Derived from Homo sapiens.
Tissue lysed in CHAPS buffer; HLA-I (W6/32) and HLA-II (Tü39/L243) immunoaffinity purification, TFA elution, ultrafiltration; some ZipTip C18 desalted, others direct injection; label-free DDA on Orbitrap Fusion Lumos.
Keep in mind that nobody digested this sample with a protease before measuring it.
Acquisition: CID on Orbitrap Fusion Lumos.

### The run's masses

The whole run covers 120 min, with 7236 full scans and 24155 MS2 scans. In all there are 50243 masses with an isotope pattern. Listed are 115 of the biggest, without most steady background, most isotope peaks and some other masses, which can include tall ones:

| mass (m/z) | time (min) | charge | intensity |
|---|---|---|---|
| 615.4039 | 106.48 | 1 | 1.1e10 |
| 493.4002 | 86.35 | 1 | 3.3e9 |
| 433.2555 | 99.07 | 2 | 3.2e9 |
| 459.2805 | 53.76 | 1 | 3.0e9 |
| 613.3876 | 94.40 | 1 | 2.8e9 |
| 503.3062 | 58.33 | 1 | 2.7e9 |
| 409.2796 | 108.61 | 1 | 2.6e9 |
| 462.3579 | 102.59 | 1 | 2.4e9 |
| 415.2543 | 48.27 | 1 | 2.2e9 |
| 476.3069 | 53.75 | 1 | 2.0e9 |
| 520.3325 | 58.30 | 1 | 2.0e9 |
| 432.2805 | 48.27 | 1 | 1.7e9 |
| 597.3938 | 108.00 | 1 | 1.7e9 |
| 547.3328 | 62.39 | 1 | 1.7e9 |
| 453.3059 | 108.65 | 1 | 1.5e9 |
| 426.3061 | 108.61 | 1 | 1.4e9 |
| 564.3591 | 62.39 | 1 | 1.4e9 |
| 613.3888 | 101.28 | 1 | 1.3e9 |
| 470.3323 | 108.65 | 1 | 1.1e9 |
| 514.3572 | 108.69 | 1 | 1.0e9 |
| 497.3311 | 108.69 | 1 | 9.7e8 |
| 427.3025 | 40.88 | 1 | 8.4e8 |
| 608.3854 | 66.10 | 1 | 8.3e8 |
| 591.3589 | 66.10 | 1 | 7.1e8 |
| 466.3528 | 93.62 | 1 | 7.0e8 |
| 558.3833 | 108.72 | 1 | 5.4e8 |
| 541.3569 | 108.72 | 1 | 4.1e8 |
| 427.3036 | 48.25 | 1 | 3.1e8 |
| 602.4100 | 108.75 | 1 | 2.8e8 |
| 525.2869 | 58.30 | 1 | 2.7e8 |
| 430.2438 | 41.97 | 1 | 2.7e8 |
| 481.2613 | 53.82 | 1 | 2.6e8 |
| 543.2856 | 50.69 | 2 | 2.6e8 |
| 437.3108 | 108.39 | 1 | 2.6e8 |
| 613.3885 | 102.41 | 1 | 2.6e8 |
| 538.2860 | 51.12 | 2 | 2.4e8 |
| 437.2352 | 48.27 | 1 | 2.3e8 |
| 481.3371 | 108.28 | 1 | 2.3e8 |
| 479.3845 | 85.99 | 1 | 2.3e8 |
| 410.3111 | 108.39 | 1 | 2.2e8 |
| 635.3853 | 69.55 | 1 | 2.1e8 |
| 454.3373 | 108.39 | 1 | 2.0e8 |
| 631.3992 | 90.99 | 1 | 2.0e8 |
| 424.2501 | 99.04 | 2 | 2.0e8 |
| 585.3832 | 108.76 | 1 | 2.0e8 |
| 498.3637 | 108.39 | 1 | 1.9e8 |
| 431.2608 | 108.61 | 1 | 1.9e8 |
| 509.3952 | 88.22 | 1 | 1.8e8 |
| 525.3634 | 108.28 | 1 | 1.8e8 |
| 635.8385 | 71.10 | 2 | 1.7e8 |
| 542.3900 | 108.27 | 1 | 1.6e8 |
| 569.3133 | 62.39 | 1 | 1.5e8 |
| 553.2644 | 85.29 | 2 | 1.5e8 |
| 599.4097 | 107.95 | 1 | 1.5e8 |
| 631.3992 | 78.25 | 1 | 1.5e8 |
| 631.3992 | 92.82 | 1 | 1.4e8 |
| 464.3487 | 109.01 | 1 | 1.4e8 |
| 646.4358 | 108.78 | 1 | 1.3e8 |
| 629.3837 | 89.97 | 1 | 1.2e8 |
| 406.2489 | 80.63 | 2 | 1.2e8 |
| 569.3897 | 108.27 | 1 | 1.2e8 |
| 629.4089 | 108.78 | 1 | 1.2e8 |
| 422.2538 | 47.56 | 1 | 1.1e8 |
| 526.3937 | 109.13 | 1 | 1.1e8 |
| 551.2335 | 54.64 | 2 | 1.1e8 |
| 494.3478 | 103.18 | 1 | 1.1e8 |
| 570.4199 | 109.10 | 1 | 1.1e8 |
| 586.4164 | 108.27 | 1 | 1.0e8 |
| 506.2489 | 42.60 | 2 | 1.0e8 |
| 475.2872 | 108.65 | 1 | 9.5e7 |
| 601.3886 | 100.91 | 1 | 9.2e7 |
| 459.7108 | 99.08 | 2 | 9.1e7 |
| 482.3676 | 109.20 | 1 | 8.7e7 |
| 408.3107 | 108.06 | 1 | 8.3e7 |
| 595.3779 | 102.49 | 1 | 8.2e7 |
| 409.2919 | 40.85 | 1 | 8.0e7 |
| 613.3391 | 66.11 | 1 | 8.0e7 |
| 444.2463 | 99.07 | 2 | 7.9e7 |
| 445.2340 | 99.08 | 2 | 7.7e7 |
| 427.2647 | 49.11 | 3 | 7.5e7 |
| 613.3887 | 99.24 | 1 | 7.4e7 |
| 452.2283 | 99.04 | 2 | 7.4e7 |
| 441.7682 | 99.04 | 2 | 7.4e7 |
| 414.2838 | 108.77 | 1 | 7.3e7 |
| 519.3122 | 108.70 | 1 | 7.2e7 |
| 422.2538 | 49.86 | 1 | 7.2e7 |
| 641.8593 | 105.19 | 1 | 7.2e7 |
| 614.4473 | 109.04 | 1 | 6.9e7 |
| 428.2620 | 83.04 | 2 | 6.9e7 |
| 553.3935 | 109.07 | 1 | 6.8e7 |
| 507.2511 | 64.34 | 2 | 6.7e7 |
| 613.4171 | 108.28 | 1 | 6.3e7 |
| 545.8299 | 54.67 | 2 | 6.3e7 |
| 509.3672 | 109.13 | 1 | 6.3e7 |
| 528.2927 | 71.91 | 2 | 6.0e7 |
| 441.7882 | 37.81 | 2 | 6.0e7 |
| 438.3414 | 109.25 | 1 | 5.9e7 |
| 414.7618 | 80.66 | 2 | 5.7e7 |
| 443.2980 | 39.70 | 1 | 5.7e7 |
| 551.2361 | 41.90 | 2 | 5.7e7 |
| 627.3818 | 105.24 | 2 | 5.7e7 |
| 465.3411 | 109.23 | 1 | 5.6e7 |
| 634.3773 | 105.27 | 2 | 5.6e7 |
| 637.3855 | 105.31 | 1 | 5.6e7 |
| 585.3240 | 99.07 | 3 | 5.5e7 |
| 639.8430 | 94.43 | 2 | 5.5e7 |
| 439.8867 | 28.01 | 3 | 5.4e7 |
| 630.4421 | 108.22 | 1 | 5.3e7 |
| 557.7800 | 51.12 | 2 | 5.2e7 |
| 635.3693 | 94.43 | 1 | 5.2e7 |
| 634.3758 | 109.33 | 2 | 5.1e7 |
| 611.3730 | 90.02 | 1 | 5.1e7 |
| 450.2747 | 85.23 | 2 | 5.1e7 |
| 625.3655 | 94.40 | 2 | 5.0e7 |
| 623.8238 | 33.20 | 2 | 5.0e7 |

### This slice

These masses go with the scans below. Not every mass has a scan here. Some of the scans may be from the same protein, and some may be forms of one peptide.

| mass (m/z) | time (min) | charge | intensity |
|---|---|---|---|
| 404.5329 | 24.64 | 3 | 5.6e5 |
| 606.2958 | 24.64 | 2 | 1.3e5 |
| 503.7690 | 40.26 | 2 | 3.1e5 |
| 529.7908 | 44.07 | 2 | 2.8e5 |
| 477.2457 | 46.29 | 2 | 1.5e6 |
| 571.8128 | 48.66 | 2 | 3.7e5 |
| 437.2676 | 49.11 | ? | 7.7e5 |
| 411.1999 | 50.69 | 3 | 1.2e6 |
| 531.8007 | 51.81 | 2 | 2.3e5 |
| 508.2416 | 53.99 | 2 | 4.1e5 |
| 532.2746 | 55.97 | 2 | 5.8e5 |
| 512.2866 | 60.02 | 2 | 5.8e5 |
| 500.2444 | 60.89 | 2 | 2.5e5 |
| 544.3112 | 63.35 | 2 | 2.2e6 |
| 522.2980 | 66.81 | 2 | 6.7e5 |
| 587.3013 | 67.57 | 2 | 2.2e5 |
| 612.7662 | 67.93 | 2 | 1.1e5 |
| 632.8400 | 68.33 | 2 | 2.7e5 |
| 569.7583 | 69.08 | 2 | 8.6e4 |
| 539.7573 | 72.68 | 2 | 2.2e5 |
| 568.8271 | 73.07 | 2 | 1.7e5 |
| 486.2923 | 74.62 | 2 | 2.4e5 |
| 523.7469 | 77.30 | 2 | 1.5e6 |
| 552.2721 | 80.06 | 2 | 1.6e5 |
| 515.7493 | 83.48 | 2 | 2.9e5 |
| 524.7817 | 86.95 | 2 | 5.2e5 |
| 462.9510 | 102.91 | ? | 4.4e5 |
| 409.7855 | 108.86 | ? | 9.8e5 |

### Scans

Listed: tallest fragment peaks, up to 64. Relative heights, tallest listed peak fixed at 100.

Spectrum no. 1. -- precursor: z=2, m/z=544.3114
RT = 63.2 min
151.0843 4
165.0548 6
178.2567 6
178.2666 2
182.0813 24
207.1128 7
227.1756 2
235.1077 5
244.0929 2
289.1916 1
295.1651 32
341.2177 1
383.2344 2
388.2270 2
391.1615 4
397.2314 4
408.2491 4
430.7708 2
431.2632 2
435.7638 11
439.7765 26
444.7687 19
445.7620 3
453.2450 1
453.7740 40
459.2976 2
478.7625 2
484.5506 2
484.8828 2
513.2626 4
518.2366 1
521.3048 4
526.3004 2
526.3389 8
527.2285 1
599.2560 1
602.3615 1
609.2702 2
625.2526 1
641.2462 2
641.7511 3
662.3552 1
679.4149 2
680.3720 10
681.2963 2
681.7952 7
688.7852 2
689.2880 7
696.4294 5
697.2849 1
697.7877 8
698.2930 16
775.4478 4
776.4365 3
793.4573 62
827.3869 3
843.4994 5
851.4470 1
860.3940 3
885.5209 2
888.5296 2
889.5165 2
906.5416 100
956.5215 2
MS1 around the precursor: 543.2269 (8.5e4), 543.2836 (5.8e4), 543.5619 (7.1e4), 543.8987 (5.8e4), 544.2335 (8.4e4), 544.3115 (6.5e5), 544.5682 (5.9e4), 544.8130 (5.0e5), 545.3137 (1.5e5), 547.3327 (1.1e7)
Ion assignments: 906.5416 -> b8; 793.4573 -> b7; 453.7740 -> b8^2; 295.1651 -> y2; 182.0813 -> y1; 444.7687 -> b8-18^2; 680.3720 -> b6; 408.2491 -> y3; 397.2314 -> b7^2; 775.4478 -> b7-18; 776.4365 -> b7-17; 227.1756 -> int LL; 388.2270 -> b7-18^2; 889.5165 -> b8-17; 888.5296 -> b8-18; 885.5209 -> y7; 341.2177 -> int NLL; 453.2450 -> b4; 662.3552 -> b6-18
Best candidate: TTLHNLLLY, probability 99%
Protein: Junction plakoglobin (JUP, P14923)

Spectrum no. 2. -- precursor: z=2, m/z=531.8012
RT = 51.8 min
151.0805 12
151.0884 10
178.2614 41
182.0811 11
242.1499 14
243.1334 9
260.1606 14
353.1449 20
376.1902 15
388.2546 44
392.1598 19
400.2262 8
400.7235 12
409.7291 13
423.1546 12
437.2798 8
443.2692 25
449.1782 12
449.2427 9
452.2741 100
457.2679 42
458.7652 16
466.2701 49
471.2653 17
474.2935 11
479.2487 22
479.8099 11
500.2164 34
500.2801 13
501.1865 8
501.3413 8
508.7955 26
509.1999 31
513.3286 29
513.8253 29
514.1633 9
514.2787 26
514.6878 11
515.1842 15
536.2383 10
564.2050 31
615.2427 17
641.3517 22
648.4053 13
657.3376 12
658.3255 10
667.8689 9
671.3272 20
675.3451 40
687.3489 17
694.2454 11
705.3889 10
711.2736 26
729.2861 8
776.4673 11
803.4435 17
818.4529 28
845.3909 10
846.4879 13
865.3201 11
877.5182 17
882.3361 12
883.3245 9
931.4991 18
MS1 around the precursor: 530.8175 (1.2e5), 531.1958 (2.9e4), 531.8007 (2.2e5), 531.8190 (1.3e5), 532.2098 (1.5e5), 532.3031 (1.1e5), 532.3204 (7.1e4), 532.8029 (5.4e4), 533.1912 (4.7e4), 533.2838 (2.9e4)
Ion assignments: 466.2701 -> y8-17^2; 388.2546 -> y3; 675.3451 -> b6; 931.4991 -> b8; 877.5182 -> y7; 803.4435 -> b7; 242.1499 -> y2-18; 260.1606 -> y2; 648.4053 -> y5; 657.3376 -> b6-18; 776.4673 -> y6; 658.3255 -> b6-17; 243.1334 -> y2-17; 501.3413 -> y4
Best candidate: NATQFIKQL, probability 99%
Protein: Sec1 family domain-containing protein 1 (SCFD1, Q8WVM8)
Probable second peptide in the scan: GNYNDFGNY, 2+, precursor 532.21. Ions: 182.0811 -> y1; 353.1449 -> y3; 449.1782 -> b4; 500.2164 -> y4; 564.2050 -> b5; 615.2427 -> y5; 711.2736 -> b6; 729.2861 -> y6; 882.3361 -> b8

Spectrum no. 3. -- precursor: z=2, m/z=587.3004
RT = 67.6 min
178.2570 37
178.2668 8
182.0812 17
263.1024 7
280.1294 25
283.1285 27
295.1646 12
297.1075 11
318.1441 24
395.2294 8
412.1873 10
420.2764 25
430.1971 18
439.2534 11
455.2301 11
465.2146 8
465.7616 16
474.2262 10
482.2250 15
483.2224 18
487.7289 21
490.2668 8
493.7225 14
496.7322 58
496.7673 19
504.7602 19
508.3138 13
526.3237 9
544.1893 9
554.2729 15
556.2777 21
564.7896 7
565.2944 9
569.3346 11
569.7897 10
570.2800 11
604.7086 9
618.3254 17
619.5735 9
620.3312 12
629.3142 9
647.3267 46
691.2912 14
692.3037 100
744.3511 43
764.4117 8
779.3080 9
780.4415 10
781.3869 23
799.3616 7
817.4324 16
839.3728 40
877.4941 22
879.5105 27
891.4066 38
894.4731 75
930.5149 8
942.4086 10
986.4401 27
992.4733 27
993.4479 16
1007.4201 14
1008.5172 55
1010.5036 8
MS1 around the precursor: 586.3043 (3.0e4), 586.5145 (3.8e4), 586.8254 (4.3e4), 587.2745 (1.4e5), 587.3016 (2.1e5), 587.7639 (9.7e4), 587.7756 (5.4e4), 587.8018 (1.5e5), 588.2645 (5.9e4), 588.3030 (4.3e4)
Ion assignments: 894.4731 -> b7; 1008.5172 -> b8; 280.1294 -> y2; 781.3869 -> b6; 556.2777 -> y4; 504.7602 -> b8^2; 618.3254 -> b5; 490.2668 -> b4; 799.3616 -> y6; 263.1024 -> y2-17
Best candidate: KVFDQYLNF, probability 99%
Protein: Sec1 family domain-containing protein 1 (SCFD1, Q8WVM8)
Probable second peptide in the scan: HFPATPLLDY, 2+, precursor 587.30. Ions: 182.0812 -> y1; 297.1075 -> y2; 554.2729 -> b5; 620.3312 -> y5; 764.4117 -> b7; 877.4941 -> b8

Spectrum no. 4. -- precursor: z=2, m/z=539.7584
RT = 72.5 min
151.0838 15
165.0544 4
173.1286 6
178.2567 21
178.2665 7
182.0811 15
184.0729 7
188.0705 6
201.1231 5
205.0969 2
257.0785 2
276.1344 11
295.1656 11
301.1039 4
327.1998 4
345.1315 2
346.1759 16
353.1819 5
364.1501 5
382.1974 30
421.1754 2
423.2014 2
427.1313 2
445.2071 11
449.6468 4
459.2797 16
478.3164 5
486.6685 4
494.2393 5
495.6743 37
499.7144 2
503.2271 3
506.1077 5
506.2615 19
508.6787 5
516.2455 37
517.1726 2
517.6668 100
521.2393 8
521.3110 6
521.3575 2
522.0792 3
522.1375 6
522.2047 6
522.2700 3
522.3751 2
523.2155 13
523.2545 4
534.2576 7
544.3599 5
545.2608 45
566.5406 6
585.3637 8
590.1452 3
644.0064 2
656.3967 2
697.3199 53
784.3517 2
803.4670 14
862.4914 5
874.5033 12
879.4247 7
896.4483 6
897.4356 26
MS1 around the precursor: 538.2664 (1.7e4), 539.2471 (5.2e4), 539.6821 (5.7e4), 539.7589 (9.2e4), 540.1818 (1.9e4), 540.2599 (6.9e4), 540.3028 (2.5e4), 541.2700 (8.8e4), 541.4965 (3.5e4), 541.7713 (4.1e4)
Ion assignments: 697.3199 -> b6; 545.2608 -> y4; 516.2455 -> b5-18; 382.1974 -> y3; 897.4356 -> b8; 506.2615 -> a5; 182.0811 -> y1; 295.1656 -> y2; 534.2576 -> b5; 879.4247 -> b8-18; 364.1501 -> b3; 784.3517 -> b7; 421.1754 -> b4
Best candidate: AEYGLYSIY, probability 99%
Protein: Tumor necrosis factor ligand superfamily member 10 (TNFSF10, P50591)
Probable second peptide in the scan: KETIIAFAW, 2+, precursor 539.80. Ions: 205.0969 -> y1; 276.1344 -> y2; 423.2014 -> y3; 494.2393 -> y4; 585.3637 -> b5; 656.3967 -> b6; 803.4670 -> b7; 874.5033 -> b8

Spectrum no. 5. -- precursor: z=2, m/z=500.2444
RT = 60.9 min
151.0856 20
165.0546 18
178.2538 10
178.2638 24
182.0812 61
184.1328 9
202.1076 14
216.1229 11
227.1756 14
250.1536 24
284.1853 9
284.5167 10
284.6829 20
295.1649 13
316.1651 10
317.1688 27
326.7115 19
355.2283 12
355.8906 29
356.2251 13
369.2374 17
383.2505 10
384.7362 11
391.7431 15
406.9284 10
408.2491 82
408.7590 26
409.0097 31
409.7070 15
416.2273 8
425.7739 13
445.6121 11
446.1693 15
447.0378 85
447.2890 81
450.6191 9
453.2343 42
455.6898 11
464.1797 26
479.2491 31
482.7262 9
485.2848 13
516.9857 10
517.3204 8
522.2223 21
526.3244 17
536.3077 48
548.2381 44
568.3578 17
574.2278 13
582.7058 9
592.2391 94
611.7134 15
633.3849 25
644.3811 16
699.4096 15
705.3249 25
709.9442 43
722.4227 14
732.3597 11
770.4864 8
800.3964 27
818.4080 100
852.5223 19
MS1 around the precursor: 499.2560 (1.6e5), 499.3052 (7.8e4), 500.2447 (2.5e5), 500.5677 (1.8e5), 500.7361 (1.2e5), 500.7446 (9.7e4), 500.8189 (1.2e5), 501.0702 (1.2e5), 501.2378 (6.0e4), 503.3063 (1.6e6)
Ion assignments: 818.4080 -> b8; 592.2391 -> b6; 408.2491 -> y3; 182.0812 -> y1; 536.3077 -> y4; 800.3964 -> b8-18; 464.1797 -> b5; 705.3249 -> b7; 446.1693 -> b5-18; 574.2278 -> b6-18; 295.1649 -> y2
Best candidate: SSMSAQLLY, probability 99%
Protein: Rabankyrin-5 (ANKFY1, Q9P2R3)

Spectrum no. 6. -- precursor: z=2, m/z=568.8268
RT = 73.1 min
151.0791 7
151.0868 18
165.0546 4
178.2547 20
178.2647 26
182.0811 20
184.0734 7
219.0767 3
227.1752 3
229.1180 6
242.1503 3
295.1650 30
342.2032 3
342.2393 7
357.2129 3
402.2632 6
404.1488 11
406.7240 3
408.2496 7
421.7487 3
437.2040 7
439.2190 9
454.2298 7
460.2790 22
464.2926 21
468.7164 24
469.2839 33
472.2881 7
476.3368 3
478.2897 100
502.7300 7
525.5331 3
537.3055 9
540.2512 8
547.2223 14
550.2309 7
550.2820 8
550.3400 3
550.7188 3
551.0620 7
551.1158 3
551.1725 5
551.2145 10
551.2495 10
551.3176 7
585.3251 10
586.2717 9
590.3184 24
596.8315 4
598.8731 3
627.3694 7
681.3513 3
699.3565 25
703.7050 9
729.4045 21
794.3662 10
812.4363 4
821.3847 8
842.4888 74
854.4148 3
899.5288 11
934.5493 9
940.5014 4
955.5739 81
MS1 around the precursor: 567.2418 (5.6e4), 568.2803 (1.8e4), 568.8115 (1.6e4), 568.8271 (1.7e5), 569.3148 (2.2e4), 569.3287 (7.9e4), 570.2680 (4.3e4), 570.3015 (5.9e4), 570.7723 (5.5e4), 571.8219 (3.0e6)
Ion assignments: 478.2897 -> b8^2; 955.5739 -> b8; 842.4888 -> b7; 469.2839 -> b8-18^2; 295.1650 -> y2; 729.4045 -> b6; 182.0811 -> y1; 934.5493 -> y7; 408.2496 -> y3; 472.2881 -> b4; 227.1752 -> int LL; 421.7487 -> b7^2
Best candidate: TTLRWALLY, probability 99%
Protein: Cytochrome P450 2J2 (CYP2J2, P51589)

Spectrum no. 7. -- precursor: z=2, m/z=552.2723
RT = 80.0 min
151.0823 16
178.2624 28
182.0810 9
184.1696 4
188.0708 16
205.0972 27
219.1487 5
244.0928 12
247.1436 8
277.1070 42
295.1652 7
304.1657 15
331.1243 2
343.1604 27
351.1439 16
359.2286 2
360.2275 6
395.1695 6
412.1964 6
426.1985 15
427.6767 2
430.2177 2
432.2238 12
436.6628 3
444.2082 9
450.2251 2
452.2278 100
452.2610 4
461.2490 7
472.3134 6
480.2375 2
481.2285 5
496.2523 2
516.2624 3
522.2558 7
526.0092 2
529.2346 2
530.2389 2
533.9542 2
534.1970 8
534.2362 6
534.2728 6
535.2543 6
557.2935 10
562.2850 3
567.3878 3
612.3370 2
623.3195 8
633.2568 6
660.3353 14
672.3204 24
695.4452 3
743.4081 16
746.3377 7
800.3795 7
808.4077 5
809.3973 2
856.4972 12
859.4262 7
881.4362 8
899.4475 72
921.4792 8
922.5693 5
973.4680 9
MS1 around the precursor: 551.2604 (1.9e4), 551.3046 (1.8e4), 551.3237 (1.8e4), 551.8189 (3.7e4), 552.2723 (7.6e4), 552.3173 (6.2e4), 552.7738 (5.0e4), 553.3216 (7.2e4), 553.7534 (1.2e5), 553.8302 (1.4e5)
Ion assignments: 899.4475 -> b8; 343.1604 -> int DQV; 205.0972 -> y1; 672.3204 -> b6; 304.1657 -> y2; 426.1985 -> b4-18; 660.3353 -> y5; 432.2238 -> y3; 244.0928 -> b2; 557.2935 -> b5; 444.2082 -> b4; 881.4362 -> b8-18; 800.3795 -> b7; 331.1243 -> b3
Best candidate: NESILDQVW, probability 99%
Protein: Cell growth-regulating nucleolar protein (LYAR, Q9NX58)

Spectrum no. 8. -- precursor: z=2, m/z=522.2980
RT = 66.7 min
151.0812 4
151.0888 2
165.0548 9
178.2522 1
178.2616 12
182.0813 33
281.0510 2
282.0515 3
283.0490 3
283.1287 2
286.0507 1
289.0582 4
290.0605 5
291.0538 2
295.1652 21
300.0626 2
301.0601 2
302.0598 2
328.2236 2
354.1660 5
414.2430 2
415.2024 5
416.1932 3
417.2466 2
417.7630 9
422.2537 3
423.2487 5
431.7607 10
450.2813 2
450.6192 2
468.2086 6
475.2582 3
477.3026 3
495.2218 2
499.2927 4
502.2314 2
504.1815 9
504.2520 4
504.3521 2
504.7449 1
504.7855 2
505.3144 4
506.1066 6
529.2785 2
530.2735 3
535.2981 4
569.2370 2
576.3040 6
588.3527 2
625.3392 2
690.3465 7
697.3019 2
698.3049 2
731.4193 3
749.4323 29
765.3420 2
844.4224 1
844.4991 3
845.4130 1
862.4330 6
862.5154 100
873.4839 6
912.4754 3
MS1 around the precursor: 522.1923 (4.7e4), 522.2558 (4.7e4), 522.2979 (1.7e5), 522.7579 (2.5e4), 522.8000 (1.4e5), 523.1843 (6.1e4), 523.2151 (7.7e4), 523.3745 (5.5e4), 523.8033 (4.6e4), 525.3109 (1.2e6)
Ion assignments: 862.5154 -> b8; 182.0813 -> y1; 749.4323 -> b7; 295.1652 -> y2; 431.7607 -> b8^2; 873.4839 -> y7; 423.2487 -> b8-17^2; 535.2981 -> b5; 731.4193 -> b7-18; 844.4991 -> b8-18; 328.2236 -> int TLL
Best candidate: GLNLHTLLY, probability 99%
Protein: Basement membrane-specific heparan sulfate proteoglycan core protein (HSPG2, P98160)

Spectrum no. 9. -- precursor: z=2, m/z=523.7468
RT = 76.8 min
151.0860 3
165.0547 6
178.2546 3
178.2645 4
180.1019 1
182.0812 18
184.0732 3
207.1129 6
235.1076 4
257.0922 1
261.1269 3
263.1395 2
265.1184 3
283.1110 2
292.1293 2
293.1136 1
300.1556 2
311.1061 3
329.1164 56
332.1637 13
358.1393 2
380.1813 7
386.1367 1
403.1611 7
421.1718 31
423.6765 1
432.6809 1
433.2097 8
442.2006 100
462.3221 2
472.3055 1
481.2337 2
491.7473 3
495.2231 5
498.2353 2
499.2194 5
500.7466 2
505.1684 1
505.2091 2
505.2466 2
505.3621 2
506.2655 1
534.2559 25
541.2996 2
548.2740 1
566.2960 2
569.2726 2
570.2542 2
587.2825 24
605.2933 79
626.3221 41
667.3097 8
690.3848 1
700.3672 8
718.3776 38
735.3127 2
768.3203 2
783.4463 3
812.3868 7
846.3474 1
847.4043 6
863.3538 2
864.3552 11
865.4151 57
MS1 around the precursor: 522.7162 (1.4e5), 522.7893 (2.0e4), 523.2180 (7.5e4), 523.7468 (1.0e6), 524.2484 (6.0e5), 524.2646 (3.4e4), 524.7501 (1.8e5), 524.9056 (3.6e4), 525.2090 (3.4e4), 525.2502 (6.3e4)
Ion assignments: 442.2006 -> y3; 605.2933 -> b6; 865.4151 -> b8; 329.1164 -> y2; 626.3221 -> y5; 718.3776 -> b7; 421.1718 -> b4; 534.2559 -> b5; 587.2825 -> b6-18; 182.0812 -> y1; 332.1637 -> int ALM[+15.9949]; 700.3672 -> b7-18; 812.3868 -> y7; 403.1611 -> b4-18; 847.4043 -> b8-18; 207.1129 -> a2; 235.1076 -> b2; 491.7473 -> precursor-64^2; 311.1061 -> y2-18; 261.1269 -> int LM[+15.9949]; 265.1184 -> y2-64; 300.1556 -> int GEL; 292.1293 -> b3; 690.3848 -> a7
Best candidate: SFGELALM[+15.9949]Y, probability 99%
Protein: cAMP-dependent protein kinase type II-beta regulatory subunit (PRKAR2B, P31323) (or a close relative)

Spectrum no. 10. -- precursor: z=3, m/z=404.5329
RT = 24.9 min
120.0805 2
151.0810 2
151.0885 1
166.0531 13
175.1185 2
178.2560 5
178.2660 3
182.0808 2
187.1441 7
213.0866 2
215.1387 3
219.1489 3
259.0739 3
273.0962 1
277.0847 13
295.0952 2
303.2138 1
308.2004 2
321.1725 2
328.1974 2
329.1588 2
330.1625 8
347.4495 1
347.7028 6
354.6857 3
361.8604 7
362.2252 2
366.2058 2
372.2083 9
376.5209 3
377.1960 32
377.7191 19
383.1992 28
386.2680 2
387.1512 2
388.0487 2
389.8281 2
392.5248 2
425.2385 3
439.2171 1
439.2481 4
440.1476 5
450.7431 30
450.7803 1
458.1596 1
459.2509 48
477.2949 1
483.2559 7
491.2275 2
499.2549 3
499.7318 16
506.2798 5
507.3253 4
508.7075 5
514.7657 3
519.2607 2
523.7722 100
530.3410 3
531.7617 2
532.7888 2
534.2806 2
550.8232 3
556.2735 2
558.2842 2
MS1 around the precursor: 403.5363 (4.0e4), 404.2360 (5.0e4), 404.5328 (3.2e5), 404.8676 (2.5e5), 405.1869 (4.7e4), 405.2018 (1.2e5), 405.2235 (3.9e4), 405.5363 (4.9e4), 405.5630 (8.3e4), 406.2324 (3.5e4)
Ion assignments: 523.7722 -> b8^2; 459.2509 -> b7^2; 383.1992 -> precursor-64^3; 377.7191 -> b6^2; 166.0531 -> y1; 277.0847 -> y2-18; 440.1476 -> y3-18; 514.7657 -> b8-18^2; 295.0952 -> y2; 458.1596 -> y3
Best candidate: RRQEAIYEM[+15.9949], probability 99%
Protein: Neuroepithelial cell-transforming gene 1 protein (NET1, Q7Z628)

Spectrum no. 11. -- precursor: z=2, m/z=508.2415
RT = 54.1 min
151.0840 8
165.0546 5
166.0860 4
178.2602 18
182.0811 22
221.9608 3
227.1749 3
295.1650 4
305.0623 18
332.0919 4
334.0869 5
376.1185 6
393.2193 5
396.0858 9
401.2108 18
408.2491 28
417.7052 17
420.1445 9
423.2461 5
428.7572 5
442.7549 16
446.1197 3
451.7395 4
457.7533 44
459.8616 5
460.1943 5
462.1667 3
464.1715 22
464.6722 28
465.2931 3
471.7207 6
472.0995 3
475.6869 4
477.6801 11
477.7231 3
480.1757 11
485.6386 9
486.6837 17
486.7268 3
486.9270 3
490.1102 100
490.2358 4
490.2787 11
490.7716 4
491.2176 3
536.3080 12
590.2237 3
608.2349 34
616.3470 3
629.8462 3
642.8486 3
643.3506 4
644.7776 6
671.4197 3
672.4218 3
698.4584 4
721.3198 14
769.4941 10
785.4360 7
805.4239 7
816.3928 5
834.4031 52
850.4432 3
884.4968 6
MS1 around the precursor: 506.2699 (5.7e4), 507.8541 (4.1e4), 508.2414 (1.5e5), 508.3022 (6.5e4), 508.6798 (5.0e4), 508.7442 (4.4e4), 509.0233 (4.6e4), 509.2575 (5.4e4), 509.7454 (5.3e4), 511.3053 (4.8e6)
Compared with scan 5, this peptide measures about 15.99 Da heavier. Shared peaks include that scan's y1, y2, y3 and y4. Moved by the same mass: scan 5's b5 to 480.1757, b6 to 608.2349, b7 to 721.3198, b8 to 834.4031.
Ion assignments: 834.4031 -> b8; 608.2349 -> b6; 408.2491 -> y3; 182.0811 -> y1; 721.3198 -> b7; 536.3080 -> y4; 480.1757 -> b5; 816.3928 -> b8-18; 295.1650 -> y2; 590.2237 -> b6-18; 462.1667 -> b5-18
Best candidate: SSM[+15.9949]SAQLLY, probability 99%
Protein: Rabankyrin-5 (ANKFY1, Q9P2R3)

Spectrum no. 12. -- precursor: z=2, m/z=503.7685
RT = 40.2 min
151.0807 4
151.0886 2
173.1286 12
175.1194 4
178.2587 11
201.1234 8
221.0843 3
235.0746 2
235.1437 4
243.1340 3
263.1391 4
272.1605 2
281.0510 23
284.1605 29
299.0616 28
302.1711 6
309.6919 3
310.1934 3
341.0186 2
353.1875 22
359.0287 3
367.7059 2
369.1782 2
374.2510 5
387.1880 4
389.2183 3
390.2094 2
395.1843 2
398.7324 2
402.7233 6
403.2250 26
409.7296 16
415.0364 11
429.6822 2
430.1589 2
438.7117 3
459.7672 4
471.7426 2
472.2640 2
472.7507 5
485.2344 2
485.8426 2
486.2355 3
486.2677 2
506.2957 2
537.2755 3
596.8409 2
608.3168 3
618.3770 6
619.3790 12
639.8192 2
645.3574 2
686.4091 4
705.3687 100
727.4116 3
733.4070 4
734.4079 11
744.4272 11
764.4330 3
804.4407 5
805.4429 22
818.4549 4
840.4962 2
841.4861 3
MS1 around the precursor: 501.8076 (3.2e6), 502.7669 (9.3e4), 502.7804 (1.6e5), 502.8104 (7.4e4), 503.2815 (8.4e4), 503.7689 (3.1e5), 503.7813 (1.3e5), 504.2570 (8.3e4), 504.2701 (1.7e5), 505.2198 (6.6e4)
Ion assignments: 705.3687 -> y6; 284.1605 -> b3-18; 353.1875 -> y6^2; 409.7296 -> y7^2; 302.1711 -> b3; 175.1194 -> y1; 818.4549 -> y7; 537.2755 -> y4; 608.3168 -> y5; 390.2094 -> y3
Best candidate: TSIPAFSQR, probability 98%
Protein: Helicase ARIP4 (RAD54L2, Q9Y4B4)
Probable second peptide in the scan: SLADIMAKR, 2+, precursor 502.78. Ions: 201.1234 -> b2; 272.1605 -> b3; 374.2510 -> y3; 387.1880 -> b4; 618.3770 -> y5; 733.4070 -> y6; 804.4407 -> y7

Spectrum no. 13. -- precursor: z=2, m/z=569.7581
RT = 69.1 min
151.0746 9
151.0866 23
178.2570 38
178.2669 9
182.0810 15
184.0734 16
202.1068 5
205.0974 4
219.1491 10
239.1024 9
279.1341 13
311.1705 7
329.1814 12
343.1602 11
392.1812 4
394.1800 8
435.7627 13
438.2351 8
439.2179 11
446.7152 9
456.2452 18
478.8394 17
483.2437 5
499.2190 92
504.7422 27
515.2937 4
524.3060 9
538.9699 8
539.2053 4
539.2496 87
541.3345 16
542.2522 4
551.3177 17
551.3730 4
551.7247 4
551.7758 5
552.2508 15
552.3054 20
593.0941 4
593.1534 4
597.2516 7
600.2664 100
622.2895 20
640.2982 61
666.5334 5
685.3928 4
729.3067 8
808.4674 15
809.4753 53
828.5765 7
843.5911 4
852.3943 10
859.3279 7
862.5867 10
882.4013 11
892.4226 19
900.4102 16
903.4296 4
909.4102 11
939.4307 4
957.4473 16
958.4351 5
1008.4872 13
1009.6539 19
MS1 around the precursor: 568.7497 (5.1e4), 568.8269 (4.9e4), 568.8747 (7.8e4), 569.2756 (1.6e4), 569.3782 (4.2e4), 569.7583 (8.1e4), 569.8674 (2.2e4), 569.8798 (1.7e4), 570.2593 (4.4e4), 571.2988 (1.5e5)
Ion assignments: 600.2664 -> y5; 499.2190 -> y4; 539.2496 -> b4; 640.2982 -> b5; 622.2895 -> b5-18; 900.4102 -> b7; 182.0810 -> y1; 882.4013 -> b7-18; 239.1024 -> y2; 729.3067 -> y6; 939.4307 -> b8-18
Best candidate: YFVETPYGY, probability 99%
Protein: KN motif and ankyrin repeat domain-containing protein 1 (KANK1, Q14678)

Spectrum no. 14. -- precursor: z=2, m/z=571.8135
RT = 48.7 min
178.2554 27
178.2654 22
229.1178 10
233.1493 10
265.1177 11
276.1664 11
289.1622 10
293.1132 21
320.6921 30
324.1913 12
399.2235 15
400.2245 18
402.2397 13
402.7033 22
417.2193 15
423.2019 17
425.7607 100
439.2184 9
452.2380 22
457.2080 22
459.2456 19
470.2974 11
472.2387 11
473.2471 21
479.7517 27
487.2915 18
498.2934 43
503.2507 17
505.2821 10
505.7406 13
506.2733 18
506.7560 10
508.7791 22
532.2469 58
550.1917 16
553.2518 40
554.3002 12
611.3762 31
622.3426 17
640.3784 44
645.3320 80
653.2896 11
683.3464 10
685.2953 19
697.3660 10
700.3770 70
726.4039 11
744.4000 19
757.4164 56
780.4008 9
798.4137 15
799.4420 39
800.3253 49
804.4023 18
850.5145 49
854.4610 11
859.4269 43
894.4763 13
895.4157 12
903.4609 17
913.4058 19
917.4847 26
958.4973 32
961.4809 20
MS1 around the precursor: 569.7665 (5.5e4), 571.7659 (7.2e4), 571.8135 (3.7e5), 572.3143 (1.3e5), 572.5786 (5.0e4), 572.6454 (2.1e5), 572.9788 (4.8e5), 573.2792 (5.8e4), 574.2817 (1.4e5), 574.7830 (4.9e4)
Ion assignments: 645.3320 -> y5; 532.2469 -> y4; 498.2934 -> b5; 859.4269 -> y7; 958.4973 -> y8; 611.3762 -> b6; 479.7517 -> y8^2; 744.4000 -> y6; 417.2193 -> y3; 399.2235 -> b4; 854.4610 -> b8; 470.2974 -> a5; 726.4039 -> b7; 289.1622 -> y2
Best candidate: AIVDVIDQNR, probability 99%
Protein: Large ribosomal subunit protein eL14 (RPL14, P50914)

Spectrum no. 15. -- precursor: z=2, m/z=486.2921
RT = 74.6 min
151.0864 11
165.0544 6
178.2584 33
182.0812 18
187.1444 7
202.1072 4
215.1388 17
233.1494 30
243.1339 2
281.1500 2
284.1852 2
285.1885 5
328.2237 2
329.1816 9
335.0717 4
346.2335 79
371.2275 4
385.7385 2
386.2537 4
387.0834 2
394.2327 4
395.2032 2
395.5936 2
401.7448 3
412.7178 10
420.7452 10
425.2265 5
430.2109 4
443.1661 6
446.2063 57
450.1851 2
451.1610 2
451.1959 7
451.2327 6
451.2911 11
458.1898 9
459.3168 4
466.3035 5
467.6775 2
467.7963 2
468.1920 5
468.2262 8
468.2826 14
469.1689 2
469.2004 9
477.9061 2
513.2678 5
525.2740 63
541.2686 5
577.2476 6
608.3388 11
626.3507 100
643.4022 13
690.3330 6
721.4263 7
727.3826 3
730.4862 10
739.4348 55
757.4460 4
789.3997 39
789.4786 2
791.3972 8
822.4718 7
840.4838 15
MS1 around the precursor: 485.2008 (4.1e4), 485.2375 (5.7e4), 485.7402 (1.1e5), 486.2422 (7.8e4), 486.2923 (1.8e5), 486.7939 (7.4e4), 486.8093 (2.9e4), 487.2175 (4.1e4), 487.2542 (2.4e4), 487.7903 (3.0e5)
Ion assignments: 626.3507 -> b6; 346.2335 -> y3; 739.4348 -> b7; 233.1494 -> y2; 215.1388 -> b2; 840.4838 -> b8; 643.4022 -> y6; 608.3388 -> b6-18; 329.1816 -> b3; 187.1444 -> a2; 822.4718 -> b8-18; 721.4263 -> b7-18; 513.2678 -> b5; 757.4460 -> y7; 459.3168 -> y4; 328.2237 -> y3-18
Best candidate: TINPSIITL, probability 99%
Protein: Alpha-2,8-sialyltransferase 8F (ST8SIA6, P61647)
Probable second peptide in the scan: GAMGIM[+15.9949]LVY, 2+, precursor 485.74. Ions: 182.0812 -> y1; 281.1500 -> y2; 394.2327 -> y3; 430.2109 -> b5; 541.2686 -> y4; 577.2476 -> b6; 690.3330 -> b7; 789.3997 -> b8

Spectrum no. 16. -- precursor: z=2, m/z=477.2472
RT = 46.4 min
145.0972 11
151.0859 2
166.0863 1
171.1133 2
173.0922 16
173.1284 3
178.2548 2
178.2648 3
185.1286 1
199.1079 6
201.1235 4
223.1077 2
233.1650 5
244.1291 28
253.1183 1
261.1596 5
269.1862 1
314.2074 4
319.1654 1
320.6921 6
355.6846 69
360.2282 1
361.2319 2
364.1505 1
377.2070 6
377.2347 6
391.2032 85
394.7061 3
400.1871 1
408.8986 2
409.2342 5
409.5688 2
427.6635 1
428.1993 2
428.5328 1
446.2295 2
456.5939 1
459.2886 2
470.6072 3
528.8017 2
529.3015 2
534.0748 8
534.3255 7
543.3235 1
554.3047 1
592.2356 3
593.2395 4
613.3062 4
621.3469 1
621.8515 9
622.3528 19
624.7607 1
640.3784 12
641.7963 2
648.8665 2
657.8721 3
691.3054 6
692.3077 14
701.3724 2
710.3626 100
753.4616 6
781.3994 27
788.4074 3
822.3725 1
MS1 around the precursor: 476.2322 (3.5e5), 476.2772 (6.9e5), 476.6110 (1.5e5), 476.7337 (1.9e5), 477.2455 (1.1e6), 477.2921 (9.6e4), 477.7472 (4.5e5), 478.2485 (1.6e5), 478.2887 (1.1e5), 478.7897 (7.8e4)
Ion assignments: 710.3626 -> y6; 391.2032 -> y7^2; 355.6846 -> y6^2; 244.1291 -> b3; 781.3994 -> y7; 173.0922 -> b2; 145.0972 -> a2; 613.3062 -> y5; 788.4074 -> b8; 394.7061 -> b8^2; 701.3724 -> b7; 253.1183 -> y2; 554.3047 -> b6; 166.0863 -> y1; 400.1871 -> y3
Best candidate: TAAPGRFSF, probability 99%
Protein: dCTP pyrophosphatase 1 (DCTPP1, Q9H773)

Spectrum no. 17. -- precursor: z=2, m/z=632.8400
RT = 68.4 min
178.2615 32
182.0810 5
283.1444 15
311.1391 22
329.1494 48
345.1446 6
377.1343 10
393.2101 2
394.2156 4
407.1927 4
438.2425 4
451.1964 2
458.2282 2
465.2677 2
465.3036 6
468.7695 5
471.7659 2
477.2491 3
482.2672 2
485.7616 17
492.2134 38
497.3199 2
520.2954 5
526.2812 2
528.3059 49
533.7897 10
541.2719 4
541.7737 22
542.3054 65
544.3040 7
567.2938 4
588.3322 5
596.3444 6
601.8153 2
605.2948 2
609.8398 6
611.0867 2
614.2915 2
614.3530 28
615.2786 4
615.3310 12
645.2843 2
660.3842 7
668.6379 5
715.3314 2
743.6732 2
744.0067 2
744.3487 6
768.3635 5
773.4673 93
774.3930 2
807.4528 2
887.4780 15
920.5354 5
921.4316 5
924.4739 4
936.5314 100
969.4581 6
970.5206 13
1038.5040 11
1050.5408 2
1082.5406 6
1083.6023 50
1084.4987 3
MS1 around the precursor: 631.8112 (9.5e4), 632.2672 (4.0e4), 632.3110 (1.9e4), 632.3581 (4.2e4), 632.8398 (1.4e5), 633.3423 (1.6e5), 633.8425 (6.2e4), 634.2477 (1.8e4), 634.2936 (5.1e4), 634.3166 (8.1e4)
Ion assignments: 936.5314 -> b7; 773.4673 -> b6; 542.3054 -> b8^2; 1083.6023 -> b8; 329.1494 -> y2; 492.2134 -> y3; 311.1391 -> y2-18; 1038.5040 -> y7; 533.7897 -> b8-17^2; 660.3842 -> b5; 182.0810 -> y1; 468.7695 -> b7^2; 768.3635 -> y5; 605.2948 -> y4; 497.3199 -> b4
Best candidate: ILNRYIYFY, probability 99%
Protein: Vacuolar protein sorting-associated protein 35 (VPS35, Q96QK1)

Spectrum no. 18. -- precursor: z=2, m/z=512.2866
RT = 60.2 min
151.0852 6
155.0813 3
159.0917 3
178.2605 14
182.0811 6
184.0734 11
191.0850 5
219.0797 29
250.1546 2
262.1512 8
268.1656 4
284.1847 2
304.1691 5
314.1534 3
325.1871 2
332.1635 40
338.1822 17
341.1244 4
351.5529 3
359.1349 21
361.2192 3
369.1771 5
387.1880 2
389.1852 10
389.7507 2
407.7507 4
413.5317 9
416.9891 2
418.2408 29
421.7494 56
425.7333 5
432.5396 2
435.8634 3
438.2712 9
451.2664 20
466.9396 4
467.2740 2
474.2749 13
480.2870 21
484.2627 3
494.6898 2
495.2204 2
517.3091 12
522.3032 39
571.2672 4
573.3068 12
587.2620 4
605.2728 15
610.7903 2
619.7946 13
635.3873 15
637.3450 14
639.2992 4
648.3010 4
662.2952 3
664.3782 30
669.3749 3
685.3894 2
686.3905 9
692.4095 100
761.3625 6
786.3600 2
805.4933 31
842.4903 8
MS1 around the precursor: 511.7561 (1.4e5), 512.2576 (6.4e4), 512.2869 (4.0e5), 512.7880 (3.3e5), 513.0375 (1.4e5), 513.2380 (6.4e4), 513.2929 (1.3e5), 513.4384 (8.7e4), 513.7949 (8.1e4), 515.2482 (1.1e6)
Ion assignments: 692.4095 -> y6; 421.7494 -> b8^2; 332.1635 -> b3; 522.3032 -> y4; 805.4933 -> y7; 219.0797 -> b2; 480.2870 -> precursor-64^2; 451.2664 -> y3; 338.1822 -> y2; 635.3873 -> y5; 573.3068 -> b6; 389.1852 -> b4; 686.3905 -> b7; 438.2712 -> b5-64; 842.4903 -> b8; 182.0811 -> y1; 191.0850 -> a2; 304.1691 -> a3; 268.1656 -> b3-64; 314.1534 -> b3-18; 155.0813 -> b2-64; 484.2627 -> b5-18; 325.1871 -> b4-64
Best candidate: M[+15.9949]ALGLALRY, probability 99%
Protein: CCR4-NOT transcription complex subunit 1 (CNOT1, A5YKK6)

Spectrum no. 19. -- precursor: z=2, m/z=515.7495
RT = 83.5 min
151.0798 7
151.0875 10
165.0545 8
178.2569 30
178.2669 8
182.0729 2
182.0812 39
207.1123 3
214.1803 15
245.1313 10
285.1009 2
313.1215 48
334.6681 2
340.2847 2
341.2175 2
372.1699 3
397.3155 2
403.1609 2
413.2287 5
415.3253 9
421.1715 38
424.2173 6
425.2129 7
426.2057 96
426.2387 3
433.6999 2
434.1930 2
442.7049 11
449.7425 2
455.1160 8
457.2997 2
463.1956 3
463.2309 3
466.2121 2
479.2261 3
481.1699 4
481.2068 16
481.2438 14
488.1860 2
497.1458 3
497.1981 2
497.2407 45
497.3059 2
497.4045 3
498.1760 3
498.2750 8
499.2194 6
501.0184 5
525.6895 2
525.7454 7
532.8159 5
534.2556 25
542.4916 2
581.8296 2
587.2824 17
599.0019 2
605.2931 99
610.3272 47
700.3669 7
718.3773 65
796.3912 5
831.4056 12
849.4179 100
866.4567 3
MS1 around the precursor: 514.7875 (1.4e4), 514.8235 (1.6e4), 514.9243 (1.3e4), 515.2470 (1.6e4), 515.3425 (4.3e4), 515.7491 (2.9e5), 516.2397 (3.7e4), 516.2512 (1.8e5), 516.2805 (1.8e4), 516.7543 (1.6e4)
Against scan 9, this peptide measures about 15.99 Da lighter. Shared peaks include that scan's b4, b5, b6, b7 and y1. Moved by the same mass: scan 9's b8 to 849.4179, y2 to 313.1215, y3 to 426.2057, y5 to 610.3272, y7 to 796.3912.
Ion assignments: 849.4179 -> b8; 605.2931 -> b6; 426.2057 -> y3; 718.3773 -> b7; 313.1215 -> y2; 610.3272 -> y5; 497.2407 -> y4; 182.0812 -> y1; 421.1715 -> b4; 534.2556 -> b5; 587.2824 -> b6-18; 831.4056 -> b8-18; 245.1313 -> int LM; 700.3669 -> b7-18; 796.3912 -> y7; 207.1123 -> a2; 403.1609 -> b4-18
Best candidate: SFGELALMY, probability 99%
Protein: cAMP-dependent protein kinase type II-beta regulatory subunit (PRKAR2B, P31323) (or a close relative)

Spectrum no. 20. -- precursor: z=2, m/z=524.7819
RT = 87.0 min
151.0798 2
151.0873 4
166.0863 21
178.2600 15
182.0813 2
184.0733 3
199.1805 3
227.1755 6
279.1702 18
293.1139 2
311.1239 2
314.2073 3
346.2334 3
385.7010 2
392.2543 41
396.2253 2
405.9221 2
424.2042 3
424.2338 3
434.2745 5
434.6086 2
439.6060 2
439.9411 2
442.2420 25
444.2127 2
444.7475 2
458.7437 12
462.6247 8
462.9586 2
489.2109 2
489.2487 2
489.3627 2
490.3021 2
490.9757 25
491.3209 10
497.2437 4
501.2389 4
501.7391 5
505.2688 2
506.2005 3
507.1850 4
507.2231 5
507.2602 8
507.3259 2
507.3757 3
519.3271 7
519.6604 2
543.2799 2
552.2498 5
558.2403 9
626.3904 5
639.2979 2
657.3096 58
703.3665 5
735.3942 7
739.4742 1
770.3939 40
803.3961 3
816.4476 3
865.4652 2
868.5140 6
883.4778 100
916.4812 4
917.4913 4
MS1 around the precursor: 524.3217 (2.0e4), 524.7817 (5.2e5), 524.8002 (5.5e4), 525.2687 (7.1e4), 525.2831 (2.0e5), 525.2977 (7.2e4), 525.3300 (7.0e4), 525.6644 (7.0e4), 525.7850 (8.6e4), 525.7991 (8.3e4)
Ion assignments: 883.4778 -> b8; 657.3096 -> b6; 392.2543 -> y3; 770.3939 -> b7; 166.0863 -> y1; 279.1702 -> y2; 491.3209 -> y4; 558.2403 -> b5; 735.3942 -> y6; 227.1755 -> int LL; 199.1805 -> int LL-28; 865.4652 -> b8-18; 639.2979 -> b6-18
Best candidate: IEADEVLLF, probability 99%
Protein: Ras-related GTP-binding protein A (RRAGA, Q7L523) (or a close relative)

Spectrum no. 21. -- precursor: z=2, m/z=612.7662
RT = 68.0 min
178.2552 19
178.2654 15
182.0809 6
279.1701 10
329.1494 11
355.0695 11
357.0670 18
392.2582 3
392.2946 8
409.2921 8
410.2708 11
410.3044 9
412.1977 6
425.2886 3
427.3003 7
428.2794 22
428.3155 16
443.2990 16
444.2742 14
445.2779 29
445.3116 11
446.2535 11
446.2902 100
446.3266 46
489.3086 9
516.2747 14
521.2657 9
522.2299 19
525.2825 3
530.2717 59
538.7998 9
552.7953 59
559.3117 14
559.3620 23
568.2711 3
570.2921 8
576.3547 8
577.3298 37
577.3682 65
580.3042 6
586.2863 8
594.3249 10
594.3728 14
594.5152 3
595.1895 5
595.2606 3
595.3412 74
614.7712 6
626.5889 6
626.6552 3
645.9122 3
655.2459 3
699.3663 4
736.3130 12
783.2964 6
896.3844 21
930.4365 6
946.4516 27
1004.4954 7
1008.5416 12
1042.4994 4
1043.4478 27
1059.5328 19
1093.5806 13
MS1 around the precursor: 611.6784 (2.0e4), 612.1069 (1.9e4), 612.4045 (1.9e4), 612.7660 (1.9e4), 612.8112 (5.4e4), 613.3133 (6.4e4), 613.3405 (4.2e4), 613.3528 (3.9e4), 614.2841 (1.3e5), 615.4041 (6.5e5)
Ion assignments: 1043.4478 -> b8; 896.3844 -> b7; 329.1494 -> y2; 570.2921 -> y4; 783.2964 -> b6; 182.0809 -> y1
Best candidate: SYEM[+15.9949]QQLFY, probability 90%
Protein: Chondroitin sulfate synthase 1 (CHSY1, Q86X52)

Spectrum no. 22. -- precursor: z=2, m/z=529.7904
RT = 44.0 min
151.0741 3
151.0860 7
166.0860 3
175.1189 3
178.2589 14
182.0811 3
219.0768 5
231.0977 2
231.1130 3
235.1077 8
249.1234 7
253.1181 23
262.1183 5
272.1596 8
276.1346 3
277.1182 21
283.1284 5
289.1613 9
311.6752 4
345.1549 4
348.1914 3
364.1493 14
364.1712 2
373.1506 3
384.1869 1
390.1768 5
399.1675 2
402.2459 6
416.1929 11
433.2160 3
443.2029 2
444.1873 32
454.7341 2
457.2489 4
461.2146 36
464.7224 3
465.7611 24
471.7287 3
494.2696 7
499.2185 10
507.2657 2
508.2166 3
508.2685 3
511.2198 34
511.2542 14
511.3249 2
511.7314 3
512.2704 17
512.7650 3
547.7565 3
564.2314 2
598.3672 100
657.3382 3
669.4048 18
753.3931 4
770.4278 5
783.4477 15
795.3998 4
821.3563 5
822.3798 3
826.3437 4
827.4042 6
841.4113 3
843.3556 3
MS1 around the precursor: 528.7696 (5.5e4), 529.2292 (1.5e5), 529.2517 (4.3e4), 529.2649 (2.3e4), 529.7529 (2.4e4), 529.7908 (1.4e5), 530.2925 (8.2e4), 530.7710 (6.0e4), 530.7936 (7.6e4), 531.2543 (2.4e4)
Ion assignments: 598.3672 -> y5; 461.2146 -> b5; 444.1873 -> b5-17; 465.7611 -> y8^2; 669.4048 -> y6; 783.4477 -> y7; 289.1613 -> y2; 402.2459 -> y3; 262.1183 -> int FN; 390.1768 -> b4; 753.3931 -> b8-17; 457.2489 -> y8-17^2; 373.1506 -> b4-17; 175.1189 -> y1; 433.2160 -> a5; 276.1346 -> b3; 657.3382 -> b7; 443.2029 -> b5-18
Best candidate: GAFNAPVINR, probability 99%
Protein: cAMP-dependent protein kinase type II-beta regulatory subunit (PRKAR2B, P31323)

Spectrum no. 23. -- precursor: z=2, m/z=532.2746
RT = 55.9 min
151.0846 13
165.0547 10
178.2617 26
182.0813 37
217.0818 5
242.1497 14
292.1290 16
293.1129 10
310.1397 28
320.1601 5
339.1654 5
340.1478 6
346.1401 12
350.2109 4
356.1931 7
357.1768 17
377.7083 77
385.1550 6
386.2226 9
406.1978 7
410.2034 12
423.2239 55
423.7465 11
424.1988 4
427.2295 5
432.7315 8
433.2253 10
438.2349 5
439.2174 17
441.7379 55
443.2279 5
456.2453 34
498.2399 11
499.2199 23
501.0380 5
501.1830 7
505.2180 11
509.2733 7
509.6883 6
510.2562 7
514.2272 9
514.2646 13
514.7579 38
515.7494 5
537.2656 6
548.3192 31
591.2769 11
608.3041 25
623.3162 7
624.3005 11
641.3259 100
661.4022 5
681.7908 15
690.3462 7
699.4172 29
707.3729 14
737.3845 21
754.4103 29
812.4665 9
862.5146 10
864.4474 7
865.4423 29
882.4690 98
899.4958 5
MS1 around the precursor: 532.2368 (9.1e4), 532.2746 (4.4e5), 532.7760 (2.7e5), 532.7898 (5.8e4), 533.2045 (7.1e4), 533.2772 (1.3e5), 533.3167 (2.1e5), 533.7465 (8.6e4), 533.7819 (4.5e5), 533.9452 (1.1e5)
Ion assignments: 641.3259 -> b6; 882.4690 -> b8; 423.2239 -> y3; 182.0813 -> y1; 456.2453 -> b4; 865.4423 -> b8-17; 754.4103 -> b7; 310.1397 -> y2; 608.3041 -> y5; 737.3845 -> b7-17; 439.2174 -> b4-17; 357.1768 -> b3; 292.1290 -> y2-18; 242.1497 -> int LQ; 707.3729 -> y6; 591.2769 -> y5-17; 624.3005 -> b6-17; 293.1129 -> y2-17; 356.1931 -> int NLQ; 690.3462 -> y6-17; 623.3162 -> b6-18; 406.1978 -> y3-17; 509.2733 -> b5-18; 510.2562 -> b5-17; 537.2656 -> y4; 340.1478 -> b3-17; 427.2295 -> int ANLQ; 339.1654 -> b3-18; 438.2349 -> b4-18
Best candidate: QEVVANLQY, probability 99%
Protein: DNA damage-binding protein 1 (DDB1, Q16531)

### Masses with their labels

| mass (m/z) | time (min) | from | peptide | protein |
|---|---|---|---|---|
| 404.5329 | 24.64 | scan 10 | RRQEAIYEM[+15.9949] | NET1 |
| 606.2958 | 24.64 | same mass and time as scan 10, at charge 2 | RRQEAIYEM[+15.9949] | NET1 |
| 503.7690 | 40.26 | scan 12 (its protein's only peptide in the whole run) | TSIPAFSQR | RAD54L2 (rests on one peptide) |
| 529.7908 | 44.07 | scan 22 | GAFNAPVINR | PRKAR2B |
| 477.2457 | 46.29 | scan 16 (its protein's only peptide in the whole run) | TAAPGRFSF | DCTPP1 (rests on one peptide) |
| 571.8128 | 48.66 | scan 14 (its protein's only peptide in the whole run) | AIVDVIDQNR | RPL14 (rests on one peptide) |
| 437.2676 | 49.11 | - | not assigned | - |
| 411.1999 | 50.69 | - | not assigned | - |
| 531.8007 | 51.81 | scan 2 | NATQFIKQL | SCFD1 |
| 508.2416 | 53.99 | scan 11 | SSM[+15.9949]SAQLLY | ANKFY1 |
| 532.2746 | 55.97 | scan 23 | QEVVANLQY | DDB1 |
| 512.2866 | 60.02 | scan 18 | M[+15.9949]ALGLALRY | CNOT1 |
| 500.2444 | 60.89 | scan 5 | SSMSAQLLY | ANKFY1 |
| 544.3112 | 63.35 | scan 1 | TTLHNLLLY | JUP |
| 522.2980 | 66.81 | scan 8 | GLNLHTLLY | HSPG2 |
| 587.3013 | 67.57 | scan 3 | KVFDQYLNF | SCFD1 |
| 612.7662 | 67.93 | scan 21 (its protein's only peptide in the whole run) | SYEM[+15.9949]QQLFY | CHSY1 (rests on one peptide) |
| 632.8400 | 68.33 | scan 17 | ILNRYIYFY | VPS35 |
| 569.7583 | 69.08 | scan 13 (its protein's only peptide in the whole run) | YFVETPYGY | KANK1 (rests on one peptide) |
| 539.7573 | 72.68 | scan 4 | AEYGLYSIY | TNFSF10 |
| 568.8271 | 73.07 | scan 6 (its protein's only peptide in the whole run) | TTLRWALLY | CYP2J2 (rests on one peptide) |
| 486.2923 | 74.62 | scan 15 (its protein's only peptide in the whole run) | TINPSIITL | ST8SIA6 (rests on one peptide) |
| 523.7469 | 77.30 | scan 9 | SFGELALM[+15.9949]Y | PRKAR2B (or a close relative) |
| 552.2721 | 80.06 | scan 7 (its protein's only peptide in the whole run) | NESILDQVW | LYAR (rests on one peptide) |
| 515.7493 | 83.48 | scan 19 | SFGELALMY | PRKAR2B (or a close relative) |
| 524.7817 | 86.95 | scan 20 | IEADEVLLF | RRAGA (or a close relative) |
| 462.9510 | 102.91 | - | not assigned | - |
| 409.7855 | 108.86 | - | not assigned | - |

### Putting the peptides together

- Scans 2 and 3: 2 peptides of Sec1 family domain-containing protein 1 (SCFD1, Q8WVM8). These scans cover residues 145-153 and 628-636 of its 642 residues.
- Scans 9, 19 and 22: 2 peptides of cAMP-dependent protein kinase type II-beta regulatory subunit (PRKAR2B, P31323). These scans cover residues 99-108 and 220-228 of its 418 residues. 1 of the peptides could also come from a close relative.